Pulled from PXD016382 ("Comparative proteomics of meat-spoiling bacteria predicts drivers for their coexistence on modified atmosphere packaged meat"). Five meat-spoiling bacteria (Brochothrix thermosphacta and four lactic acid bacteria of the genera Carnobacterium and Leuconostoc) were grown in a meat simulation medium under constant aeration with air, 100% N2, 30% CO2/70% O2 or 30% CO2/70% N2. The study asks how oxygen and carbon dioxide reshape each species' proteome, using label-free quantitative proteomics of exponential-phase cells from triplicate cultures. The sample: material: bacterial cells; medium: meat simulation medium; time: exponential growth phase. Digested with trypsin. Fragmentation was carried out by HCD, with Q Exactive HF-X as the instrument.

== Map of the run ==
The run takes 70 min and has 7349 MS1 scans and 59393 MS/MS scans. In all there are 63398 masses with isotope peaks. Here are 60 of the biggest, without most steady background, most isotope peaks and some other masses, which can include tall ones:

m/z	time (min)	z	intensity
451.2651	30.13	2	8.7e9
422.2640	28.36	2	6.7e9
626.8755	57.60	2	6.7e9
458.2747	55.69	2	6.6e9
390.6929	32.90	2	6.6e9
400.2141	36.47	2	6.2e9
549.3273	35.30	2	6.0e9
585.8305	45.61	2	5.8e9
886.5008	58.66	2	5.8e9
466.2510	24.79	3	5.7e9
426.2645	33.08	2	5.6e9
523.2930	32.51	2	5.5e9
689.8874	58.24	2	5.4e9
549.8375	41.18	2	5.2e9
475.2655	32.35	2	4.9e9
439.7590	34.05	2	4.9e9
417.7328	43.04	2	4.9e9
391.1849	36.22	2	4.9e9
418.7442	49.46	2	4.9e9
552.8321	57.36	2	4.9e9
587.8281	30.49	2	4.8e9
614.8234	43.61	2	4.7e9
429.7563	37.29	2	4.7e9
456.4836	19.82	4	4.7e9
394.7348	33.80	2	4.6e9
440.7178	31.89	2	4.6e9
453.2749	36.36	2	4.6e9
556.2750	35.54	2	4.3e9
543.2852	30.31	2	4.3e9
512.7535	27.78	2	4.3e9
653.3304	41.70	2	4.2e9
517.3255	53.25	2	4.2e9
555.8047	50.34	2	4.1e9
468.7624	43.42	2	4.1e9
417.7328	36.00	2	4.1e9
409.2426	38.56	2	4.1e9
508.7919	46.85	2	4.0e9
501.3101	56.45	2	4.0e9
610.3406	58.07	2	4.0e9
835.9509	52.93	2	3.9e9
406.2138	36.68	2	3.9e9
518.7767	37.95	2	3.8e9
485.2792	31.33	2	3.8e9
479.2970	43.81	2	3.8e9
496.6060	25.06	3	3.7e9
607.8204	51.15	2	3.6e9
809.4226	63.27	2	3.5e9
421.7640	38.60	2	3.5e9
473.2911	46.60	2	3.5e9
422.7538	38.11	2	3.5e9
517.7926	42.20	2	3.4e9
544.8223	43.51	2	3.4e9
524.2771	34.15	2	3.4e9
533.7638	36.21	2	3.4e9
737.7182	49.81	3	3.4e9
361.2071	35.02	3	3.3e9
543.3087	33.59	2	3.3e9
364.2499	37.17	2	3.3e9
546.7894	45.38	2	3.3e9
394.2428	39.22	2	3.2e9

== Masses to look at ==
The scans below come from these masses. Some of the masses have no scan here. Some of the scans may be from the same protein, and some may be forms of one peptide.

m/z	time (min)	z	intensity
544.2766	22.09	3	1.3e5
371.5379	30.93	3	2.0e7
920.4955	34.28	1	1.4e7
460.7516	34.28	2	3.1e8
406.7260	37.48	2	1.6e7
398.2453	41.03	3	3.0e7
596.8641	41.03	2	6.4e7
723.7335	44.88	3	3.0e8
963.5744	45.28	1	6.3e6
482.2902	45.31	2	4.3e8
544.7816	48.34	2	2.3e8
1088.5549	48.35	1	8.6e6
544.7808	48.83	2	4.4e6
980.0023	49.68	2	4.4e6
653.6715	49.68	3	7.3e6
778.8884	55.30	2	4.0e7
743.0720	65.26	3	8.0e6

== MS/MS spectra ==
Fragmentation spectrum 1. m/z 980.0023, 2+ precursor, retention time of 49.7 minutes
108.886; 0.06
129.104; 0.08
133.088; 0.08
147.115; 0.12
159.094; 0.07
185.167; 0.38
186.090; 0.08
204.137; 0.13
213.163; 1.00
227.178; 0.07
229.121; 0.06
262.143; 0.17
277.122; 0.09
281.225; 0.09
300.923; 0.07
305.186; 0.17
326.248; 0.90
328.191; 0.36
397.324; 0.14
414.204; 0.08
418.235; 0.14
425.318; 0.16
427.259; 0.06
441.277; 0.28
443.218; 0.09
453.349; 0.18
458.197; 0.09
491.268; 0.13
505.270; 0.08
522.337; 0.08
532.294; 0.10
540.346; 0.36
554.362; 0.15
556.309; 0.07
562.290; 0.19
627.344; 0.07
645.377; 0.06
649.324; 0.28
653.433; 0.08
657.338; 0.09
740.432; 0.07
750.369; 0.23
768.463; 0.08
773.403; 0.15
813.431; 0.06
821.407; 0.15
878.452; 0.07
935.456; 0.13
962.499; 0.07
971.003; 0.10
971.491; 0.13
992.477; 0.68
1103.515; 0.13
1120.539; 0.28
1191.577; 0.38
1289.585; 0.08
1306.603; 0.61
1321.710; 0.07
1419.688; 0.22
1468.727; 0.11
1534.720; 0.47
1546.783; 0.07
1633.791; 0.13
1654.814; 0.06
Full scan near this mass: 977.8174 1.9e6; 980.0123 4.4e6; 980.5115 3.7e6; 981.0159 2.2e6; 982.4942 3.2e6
Likeliest peptide: NALDVGSRPWGESVWTGK (fairly confident, 90%)
From: NAD(P)H-dependent oxidoreductase (KIJ12_09200, A0A9Q3XUY4)
Peak labels:
129.104 → y1-H2O
147.115 → y1
159.094 → imm(W)
186.090 → b2
204.137 → y2
305.186 → y3
414.204 → b4
491.268 → y4
773.403 → y14++
813.431 → b8
878.452 → y16-H2O++
971.003 → parent-H2O++
971.491 → parent-NH3++
1468.727 → b14
1654.814 → b15

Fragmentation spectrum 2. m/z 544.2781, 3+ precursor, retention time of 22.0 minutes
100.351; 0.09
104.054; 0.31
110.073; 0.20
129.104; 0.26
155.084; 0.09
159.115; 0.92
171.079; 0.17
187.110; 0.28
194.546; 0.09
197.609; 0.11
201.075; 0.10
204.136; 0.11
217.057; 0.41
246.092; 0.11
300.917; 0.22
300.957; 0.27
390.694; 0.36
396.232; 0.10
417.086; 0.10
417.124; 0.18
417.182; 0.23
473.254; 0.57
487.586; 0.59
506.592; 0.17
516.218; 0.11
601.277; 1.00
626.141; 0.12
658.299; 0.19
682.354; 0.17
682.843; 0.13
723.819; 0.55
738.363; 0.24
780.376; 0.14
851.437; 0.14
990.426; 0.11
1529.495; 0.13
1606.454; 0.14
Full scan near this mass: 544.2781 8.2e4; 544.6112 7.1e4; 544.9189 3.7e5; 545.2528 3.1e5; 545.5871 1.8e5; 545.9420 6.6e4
Likeliest peptide: no peptide assigned

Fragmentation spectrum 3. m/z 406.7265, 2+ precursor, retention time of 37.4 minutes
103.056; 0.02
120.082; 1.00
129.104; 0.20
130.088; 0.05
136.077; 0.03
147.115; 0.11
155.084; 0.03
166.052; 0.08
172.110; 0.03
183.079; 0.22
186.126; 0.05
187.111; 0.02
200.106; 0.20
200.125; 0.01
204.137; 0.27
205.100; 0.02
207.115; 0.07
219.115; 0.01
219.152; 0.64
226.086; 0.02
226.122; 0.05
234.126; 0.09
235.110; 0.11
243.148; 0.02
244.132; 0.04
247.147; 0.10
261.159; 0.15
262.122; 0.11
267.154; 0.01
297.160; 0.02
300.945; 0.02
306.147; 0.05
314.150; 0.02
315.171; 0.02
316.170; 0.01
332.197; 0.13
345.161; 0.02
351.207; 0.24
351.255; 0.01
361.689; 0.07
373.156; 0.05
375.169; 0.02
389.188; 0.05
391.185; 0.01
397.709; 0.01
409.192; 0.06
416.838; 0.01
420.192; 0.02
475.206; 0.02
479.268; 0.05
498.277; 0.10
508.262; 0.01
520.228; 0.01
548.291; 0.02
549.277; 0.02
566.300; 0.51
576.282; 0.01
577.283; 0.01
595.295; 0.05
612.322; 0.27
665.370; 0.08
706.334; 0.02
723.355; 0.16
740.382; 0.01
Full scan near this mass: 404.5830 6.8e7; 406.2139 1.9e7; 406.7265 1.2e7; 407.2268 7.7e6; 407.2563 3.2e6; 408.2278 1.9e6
Likeliest peptide: FVSFANK (fairly confident, 90%)
From: NAD(P)H-dependent oxidoreductase (KIJ12_09200, A0A9Q3XUY4)
Peak labels:
120.082 → imm(F)
129.104 → y1-H2O
130.088 → y1-NH3
147.115 → y1
187.111 → int VS
207.115 → int SF-CO
219.115 → int FA
219.152 → a2
235.110 → int SF
243.148 → y2-H2O
244.132 → y2-NH3
247.147 → b2
261.159 → y2
306.147 → int SFA
315.171 → y3-NH3
316.170 → b3-H2O
332.197 → y3
420.192 → int SFAN
479.268 → y4
548.291 → y5-H2O
549.277 → y5-NH3
566.300 → y5
665.370 → y6
Likely co-fragmented peptide: AQNFFGK (2+, m/z 406.21): b2 200.106, y2 204.137, b3 314.150, y3 351.207, y4 498.277, y5 612.322, y6 740.382

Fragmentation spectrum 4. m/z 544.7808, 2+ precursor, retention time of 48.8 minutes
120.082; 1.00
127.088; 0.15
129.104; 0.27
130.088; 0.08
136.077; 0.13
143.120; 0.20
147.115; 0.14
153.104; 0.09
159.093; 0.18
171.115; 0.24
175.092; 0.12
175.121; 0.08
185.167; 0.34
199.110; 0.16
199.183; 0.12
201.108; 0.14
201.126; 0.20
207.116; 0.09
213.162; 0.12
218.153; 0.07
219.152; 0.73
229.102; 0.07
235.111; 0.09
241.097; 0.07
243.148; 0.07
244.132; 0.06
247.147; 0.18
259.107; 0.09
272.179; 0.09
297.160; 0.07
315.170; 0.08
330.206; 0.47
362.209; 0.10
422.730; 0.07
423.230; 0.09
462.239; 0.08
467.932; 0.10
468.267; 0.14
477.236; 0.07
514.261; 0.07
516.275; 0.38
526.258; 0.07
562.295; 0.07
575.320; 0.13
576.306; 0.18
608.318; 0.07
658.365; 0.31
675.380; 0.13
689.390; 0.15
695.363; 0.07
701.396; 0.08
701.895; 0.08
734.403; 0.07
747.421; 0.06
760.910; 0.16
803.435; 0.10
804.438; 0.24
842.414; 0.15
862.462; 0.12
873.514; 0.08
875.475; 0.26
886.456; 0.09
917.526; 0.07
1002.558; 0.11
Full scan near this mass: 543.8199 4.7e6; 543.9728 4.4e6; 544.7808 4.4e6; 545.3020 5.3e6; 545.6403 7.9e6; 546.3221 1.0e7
Relative to scan 3, the neutral mass is about 276.11 Da heavier. The peaks in common include scan 3's b2. Moved by the same mass: scan 3's y1 to 423.230 (y3 here), y5 to 842.414 (y7 here).
Likeliest peptide: FVSFANKFE (leaning, 70%); else none of these (doubtful, 30%)
From: NAD(P)H-dependent oxidoreductase (KIJ12_09200, A0A9Q3XUY4), if the peptide is right
Peak labels:
120.082 → imm(F)
219.152 → a2
247.147 → b2
423.230 → y3
462.239 → b8-H2O++
842.414 → y7

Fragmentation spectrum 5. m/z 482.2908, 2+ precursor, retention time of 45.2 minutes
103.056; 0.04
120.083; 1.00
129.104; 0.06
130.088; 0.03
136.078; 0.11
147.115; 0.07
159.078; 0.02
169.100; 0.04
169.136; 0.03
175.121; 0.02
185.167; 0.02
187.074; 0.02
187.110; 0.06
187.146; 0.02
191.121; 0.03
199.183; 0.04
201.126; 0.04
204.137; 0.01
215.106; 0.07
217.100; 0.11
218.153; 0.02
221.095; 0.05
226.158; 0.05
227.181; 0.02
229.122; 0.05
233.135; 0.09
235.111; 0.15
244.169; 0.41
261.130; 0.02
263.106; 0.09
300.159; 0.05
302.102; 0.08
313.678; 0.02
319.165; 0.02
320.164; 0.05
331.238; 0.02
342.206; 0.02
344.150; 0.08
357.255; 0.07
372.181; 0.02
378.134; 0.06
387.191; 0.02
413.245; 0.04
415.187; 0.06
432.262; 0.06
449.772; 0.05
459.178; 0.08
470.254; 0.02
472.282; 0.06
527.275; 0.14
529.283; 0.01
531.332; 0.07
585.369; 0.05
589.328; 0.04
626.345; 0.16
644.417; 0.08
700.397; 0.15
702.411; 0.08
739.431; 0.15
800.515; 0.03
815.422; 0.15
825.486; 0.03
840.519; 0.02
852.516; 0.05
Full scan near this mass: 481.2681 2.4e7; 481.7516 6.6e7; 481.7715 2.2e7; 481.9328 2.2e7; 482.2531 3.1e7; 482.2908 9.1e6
Likeliest peptide: YGVLVGSIR (fairly confident, 90%)
From: NAD(P)H-dependent oxidoreductase (KIJ12_09200, A0A9Q3XUY4)
Peak labels:
136.078 → imm(Y)
175.121 → y1
221.095 → b2
320.164 → b3
432.262 → y4
531.332 → y5
644.417 → y6
800.515 → y8

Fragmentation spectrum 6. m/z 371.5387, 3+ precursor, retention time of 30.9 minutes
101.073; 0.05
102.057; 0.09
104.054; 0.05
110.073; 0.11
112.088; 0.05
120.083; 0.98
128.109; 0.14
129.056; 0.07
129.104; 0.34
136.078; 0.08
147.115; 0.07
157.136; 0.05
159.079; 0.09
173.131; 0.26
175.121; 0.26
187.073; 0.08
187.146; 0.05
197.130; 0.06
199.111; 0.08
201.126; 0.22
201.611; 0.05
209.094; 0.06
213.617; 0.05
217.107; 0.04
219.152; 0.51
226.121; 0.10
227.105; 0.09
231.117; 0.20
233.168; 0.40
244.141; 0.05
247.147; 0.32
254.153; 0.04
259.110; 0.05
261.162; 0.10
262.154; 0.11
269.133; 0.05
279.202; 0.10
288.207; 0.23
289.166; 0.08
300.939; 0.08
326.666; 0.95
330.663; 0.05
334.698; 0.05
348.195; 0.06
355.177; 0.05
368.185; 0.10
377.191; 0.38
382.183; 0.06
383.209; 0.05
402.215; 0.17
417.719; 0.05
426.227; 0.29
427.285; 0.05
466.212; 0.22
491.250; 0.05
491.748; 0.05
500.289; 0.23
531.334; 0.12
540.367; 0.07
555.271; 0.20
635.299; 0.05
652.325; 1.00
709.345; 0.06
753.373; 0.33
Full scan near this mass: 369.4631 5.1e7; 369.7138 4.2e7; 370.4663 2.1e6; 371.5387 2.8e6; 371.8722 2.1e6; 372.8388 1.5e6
Likeliest peptide: IFVTPEHNR (confident, 99%)
From: NAD(P)H-dependent oxidoreductase (KIJ12_09200, A0A9Q3XUY4)
Peak labels:
102.057 → imm(E)
110.073 → imm(H)
112.088 → imm(R-NH3)
120.083 → imm(F)
173.131 → int VT-CO
175.121 → y1
199.111 → int TP
201.126 → int VT
209.094 → int PE-H2O
213.617 → y3++
219.152 → int FV-CO
227.105 → int PE
233.168 → a2
247.147 → int FV
261.162 → b2
269.133 → y4-H2O++
289.166 → y2
326.666 → y5++
348.195 → int FVT
368.185 → y6-H2O++
377.191 → y6++
417.719 → y7-H2O++
426.227 → y3
491.250 → y8-H2O++
491.748 → y8-NH3++
555.271 → y4
635.299 → y5-NH3
652.325 → y5
753.373 → y6

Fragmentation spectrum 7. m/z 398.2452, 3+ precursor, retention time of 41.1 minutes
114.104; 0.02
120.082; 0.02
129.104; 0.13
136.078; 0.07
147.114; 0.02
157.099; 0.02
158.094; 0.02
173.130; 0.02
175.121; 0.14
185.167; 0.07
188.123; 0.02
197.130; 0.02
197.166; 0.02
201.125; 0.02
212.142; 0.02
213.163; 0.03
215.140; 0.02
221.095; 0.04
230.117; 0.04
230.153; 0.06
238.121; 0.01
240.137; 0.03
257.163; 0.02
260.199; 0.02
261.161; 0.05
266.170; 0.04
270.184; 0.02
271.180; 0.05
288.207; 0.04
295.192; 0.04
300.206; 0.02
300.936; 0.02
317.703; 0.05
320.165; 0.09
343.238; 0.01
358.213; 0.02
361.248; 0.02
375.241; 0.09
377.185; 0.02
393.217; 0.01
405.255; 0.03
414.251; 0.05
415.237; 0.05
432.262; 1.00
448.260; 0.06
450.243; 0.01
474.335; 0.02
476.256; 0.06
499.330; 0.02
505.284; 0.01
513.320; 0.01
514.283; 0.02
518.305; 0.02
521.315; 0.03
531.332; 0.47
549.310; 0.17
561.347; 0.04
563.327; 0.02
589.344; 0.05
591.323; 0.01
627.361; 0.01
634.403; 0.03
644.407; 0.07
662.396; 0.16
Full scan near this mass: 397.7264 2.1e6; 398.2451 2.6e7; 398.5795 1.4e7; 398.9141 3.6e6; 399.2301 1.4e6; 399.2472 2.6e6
Relative to scan 5, this peptide measures about 229.15 Da heavier. The peaks in common include that scan's y1, y4 and y5. Moved by the same mass: that scan's b2 to 450.243 (b4 here), b3 to 549.310 (b5 here).
Likeliest peptide: TKYGVLVGSIR (confident, 98%)
From: NAD(P)H-dependent oxidoreductase (KIJ12_09200, A0A9Q3XUY4)
Peak labels:
129.104 → int GV-CO
136.078 → imm(Y)
157.099 → int GV
158.094 → y1-NH3
173.130 → int SI-CO
175.121 → y1
185.167 → int VL-CO
188.123 → y3++
201.125 → int SI
212.142 → b2-H2O
213.163 → int VL
221.095 → int YG
230.153 → b2
257.163 → y5-H2O++
266.170 → y5++
270.184 → int GVL
271.180 → y2-NH3
288.207 → y2
320.165 → int YGV
358.213 → y3-NH3
375.241 → y3
393.217 → b3
414.251 → y4-H2O
415.237 → y4-NH3
432.262 → y4
448.260 → int KYGV
450.243 → b4
513.320 → y5-H2O
521.315 → a5
531.332 → y5
549.310 → b5
634.403 → a6
662.396 → b6

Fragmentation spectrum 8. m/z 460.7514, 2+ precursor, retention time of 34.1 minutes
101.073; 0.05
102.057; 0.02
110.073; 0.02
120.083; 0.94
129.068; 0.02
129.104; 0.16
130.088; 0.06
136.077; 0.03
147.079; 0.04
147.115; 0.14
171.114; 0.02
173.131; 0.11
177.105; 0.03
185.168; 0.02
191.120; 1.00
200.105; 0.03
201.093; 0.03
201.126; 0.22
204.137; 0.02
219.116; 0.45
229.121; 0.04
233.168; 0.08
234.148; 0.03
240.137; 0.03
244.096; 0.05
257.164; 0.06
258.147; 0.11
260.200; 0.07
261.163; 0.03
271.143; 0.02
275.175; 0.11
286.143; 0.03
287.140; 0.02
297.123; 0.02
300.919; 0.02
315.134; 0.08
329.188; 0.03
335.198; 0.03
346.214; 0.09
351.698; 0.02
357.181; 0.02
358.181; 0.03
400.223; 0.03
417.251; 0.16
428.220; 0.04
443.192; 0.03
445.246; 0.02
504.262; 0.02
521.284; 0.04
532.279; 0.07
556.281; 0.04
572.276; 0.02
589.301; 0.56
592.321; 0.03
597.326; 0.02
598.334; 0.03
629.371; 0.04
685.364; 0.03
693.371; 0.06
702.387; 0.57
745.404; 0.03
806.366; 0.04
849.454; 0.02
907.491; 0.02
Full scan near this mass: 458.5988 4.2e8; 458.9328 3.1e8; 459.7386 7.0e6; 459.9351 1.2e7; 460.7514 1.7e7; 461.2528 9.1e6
Likeliest peptide: AFLGDAAQK (confident, 99%)
From: NAD(P)H-dependent oxidoreductase (KIJ12_09200, A0A9Q3XUY4)
Peak labels:
101.073 → imm(Q)
120.083 → imm(F)
129.104 → y1-H2O
130.088 → y1-NH3
147.115 → y1
171.114 → int LG
191.120 → a2
200.105 → int AQ
219.116 → b2
233.168 → int FL-CO
244.096 → int GDA
257.164 → y2-H2O
258.147 → y2-NH3
261.163 → int FL
271.143 → int AAQ
275.175 → y2
286.143 → int LGD
315.134 → int GDAA
329.188 → y3-NH3
346.214 → y3
351.698 → y7++
357.181 → int LGDA
400.223 → y4-NH3
417.251 → y4
532.279 → y5
572.276 → y6-NH3
589.301 → y6
685.364 → y7-NH3
702.387 → y7
849.454 → y8

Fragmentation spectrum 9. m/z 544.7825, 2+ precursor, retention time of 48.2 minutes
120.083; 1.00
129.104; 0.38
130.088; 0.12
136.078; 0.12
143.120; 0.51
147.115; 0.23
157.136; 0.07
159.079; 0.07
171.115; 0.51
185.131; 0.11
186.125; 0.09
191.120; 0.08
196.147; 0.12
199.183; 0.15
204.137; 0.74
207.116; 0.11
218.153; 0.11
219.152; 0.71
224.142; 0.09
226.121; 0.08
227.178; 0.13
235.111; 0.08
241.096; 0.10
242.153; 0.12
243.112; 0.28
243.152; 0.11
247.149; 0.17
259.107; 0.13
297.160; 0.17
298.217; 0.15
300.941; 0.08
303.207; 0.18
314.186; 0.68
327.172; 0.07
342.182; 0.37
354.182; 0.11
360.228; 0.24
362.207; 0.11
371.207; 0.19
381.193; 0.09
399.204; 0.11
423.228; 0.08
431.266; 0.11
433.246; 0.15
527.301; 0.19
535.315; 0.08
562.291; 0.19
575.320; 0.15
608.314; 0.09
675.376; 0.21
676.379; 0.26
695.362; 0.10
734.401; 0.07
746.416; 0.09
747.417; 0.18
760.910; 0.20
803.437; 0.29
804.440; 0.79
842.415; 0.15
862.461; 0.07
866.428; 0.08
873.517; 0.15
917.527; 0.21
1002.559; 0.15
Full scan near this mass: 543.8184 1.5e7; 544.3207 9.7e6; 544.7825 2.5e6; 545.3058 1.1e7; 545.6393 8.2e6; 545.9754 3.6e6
Relative to scan 3, this peptide measures about 276.11 Da heavier. Moved by the same mass: that scan's y1 to 423.228 (y3 here), y3 to 608.314 (y5 here), y5 to 842.415 (y7 here).
Likeliest peptide: FVSFANKFE (fairly confident, 90%)
From: NAD(P)H-dependent oxidoreductase (KIJ12_09200, A0A9Q3XUY4)
Peak labels:
120.083 → imm(F)
219.152 → a2
423.228 → y3
608.314 → y5
842.415 → y7

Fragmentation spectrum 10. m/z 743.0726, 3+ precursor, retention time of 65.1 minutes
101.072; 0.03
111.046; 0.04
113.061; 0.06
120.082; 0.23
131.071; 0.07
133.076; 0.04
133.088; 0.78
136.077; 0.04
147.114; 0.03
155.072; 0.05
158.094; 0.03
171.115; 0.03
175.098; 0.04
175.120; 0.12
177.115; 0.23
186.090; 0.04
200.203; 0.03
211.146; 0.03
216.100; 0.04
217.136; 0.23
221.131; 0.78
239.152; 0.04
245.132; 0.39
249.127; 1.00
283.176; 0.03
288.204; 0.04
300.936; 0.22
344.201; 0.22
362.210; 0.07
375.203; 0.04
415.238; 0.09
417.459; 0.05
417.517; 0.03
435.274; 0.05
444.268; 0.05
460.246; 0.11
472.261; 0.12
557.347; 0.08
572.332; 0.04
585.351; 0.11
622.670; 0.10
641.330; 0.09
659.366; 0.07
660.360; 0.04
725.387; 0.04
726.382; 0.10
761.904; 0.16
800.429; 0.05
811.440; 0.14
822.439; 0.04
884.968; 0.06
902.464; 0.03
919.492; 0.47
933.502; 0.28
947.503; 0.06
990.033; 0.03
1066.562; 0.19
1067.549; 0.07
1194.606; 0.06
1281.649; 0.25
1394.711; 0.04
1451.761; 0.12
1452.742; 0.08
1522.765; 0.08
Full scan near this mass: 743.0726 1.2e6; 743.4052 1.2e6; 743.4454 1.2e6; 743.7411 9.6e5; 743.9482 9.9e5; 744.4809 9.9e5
Likeliest peptide: TFIPFVAGISQFPYSHFLR (confident, 99%)
From: DedA protein (C122C_0372, A0A9Q3SXP9)
Peak labels:
101.072 → imm(Q)
120.082 → imm(F)
136.077 → imm(Y)
158.094 → y1-NH3
171.115 → int VA
175.120 → y1
211.146 → int IP
216.100 → int SQ
217.136 → int PF-CO
221.131 → a2
245.132 → int PF
249.127 → b2
288.204 → y2
344.201 → b3-H2O
362.210 → b3
375.203 → int FVAG
415.238 → int PFVA
435.274 → y3
460.246 → y7++
472.261 → int PFVAG
572.332 → y4
622.670 → y16+++
641.330 → y10++
659.366 → y5
660.360 → y17+++
726.382 → y12++
761.904 → y13++
811.440 → y14++
822.439 → y6
884.968 → y15++
902.464 → y7-NH3
919.492 → y7
933.502 → y16++
990.033 → y17++
1066.562 → y8
1194.606 → y9
1281.649 → y10
1394.711 → y11
1451.761 → y12
1522.765 → y13

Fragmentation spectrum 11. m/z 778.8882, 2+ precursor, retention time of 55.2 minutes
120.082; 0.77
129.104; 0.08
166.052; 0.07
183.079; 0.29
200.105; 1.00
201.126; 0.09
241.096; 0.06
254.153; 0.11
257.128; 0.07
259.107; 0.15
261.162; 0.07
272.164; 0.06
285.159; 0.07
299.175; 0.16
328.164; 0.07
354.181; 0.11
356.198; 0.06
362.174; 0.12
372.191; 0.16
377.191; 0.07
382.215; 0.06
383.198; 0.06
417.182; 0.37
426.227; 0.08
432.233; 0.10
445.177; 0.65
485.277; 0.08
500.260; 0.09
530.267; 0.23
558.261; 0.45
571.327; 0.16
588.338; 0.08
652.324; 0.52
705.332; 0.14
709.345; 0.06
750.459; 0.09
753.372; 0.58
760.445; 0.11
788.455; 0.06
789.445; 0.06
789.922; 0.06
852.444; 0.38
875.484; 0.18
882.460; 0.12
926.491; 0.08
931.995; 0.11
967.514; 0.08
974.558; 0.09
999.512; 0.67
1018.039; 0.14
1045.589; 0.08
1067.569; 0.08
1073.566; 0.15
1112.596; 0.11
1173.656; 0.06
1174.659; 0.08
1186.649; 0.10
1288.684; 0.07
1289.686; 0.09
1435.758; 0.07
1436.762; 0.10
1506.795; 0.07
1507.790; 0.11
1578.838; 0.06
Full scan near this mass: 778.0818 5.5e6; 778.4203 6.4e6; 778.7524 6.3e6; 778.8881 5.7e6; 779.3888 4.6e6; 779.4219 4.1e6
Against scan 6, this peptide measures about 444.17 Da heavier. Recurring here: scan 6's y3, y5, y6 and y6++. Shifted by that mass: that scan's b2 to 705.332 (b6 here).
Likeliest peptide: [Gln->pyro-Glu]-QDAFIFVTPEHNR (fairly confident, 95%)
From: NAD(P)H-dependent oxidoreductase (KIJ12_09200, A0A9Q3XUY4)
Peak labels:
120.082 → imm(F)
201.126 → int VT
261.162 → int FI
377.191 → y6++
417.182 → a4
426.227 → y3
445.177 → b4
500.260 → y8++
530.267 → a5
558.261 → b5
652.324 → y5
705.332 → b6
753.372 → y6
852.444 → y7
999.512 → y8
1112.596 → y9

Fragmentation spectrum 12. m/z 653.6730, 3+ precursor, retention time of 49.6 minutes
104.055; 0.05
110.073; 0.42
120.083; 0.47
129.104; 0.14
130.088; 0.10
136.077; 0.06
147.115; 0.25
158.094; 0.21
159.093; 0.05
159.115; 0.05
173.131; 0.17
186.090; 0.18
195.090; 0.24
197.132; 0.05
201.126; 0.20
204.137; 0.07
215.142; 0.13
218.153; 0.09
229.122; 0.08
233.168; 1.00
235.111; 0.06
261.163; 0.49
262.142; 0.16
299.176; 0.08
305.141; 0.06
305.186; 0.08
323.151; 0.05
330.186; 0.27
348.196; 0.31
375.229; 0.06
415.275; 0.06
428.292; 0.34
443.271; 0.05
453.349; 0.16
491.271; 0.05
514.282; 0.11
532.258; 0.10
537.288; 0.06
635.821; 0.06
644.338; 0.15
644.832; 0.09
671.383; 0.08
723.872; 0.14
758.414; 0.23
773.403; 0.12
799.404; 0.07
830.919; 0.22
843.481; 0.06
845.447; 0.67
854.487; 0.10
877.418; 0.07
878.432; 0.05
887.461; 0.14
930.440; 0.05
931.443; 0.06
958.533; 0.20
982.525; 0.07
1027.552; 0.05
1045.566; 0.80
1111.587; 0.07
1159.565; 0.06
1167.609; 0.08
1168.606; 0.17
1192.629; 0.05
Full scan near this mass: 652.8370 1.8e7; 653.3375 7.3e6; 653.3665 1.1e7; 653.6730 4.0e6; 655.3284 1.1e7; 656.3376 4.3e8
Same neutral mass as scan 1, in a different charge state and at about the same time. The peaks in common include that scan's b2, y1, y2, y3, y4 and y14++.
Likeliest peptide: NALDVGSRPWGESVWTGK (fairly confident, 90%)
From: NAD(P)H-dependent oxidoreductase (KIJ12_09200, A0A9Q3XUY4)
Peak labels:
129.104 → y1-H2O
130.088 → y1-NH3
147.115 → y1
158.094 → a2
159.093 → imm(W)
186.090 → b2
204.137 → y2
299.176 → b3
305.186 → y3
330.186 → y6-H2O++
491.271 → y4
723.872 → y13++
773.403 → y14++
830.919 → y15++
878.432 → b16++
887.461 → y16++

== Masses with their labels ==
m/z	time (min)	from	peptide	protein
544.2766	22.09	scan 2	unassigned	-
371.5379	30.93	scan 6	IFVTPEHNR	NAD(P)H-dependent oxidoreductase (A0A9Q3XUY4)
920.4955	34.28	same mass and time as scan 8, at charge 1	AFLGDAAQK	NAD(P)H-dependent oxidoreductase (A0A9Q3XUY4)
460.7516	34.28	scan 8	AFLGDAAQK	NAD(P)H-dependent oxidoreductase (A0A9Q3XUY4)
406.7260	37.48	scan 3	FVSFANK	NAD(P)H-dependent oxidoreductase (A0A9Q3XUY4)
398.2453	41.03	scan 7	TKYGVLVGSIR	NAD(P)H-dependent oxidoreductase (A0A9Q3XUY4)
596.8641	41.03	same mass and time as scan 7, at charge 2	TKYGVLVGSIR	NAD(P)H-dependent oxidoreductase (A0A9Q3XUY4)
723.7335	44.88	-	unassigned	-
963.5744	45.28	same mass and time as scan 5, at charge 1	YGVLVGSIR	NAD(P)H-dependent oxidoreductase (A0A9Q3XUY4)
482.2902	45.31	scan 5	YGVLVGSIR	NAD(P)H-dependent oxidoreductase (A0A9Q3XUY4)
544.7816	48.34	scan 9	FVSFANKFE	NAD(P)H-dependent oxidoreductase (A0A9Q3XUY4)
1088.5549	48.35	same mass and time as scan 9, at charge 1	FVSFANKFE	NAD(P)H-dependent oxidoreductase (A0A9Q3XUY4)
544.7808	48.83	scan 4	FVSFANKFE (uncertain)	NAD(P)H-dependent oxidoreductase (A0A9Q3XUY4), if the peptide is right
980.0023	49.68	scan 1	NALDVGSRPWGESVWTGK	NAD(P)H-dependent oxidoreductase (A0A9Q3XUY4)
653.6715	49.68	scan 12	NALDVGSRPWGESVWTGK	NAD(P)H-dependent oxidoreductase (A0A9Q3XUY4)
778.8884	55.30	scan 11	[Gln->pyro-Glu]-QDAFIFVTPEHNR	NAD(P)H-dependent oxidoreductase (A0A9Q3XUY4)
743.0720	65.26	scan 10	TFIPFVAGISQFPYSHFLR	DedA protein (A0A9Q3SXP9)

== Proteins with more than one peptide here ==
- Scans 1, 3, 5, 6, 7, 8, 9, 11 and 12: 8 peptides of NAD(P)H-dependent oxidoreductase (KIJ12_09200, A0A9Q3XUY4). These scans cover residues 2-12, 67-79, 87-104 and 164-181 of its 181 residues. Scan 4 may belong here too.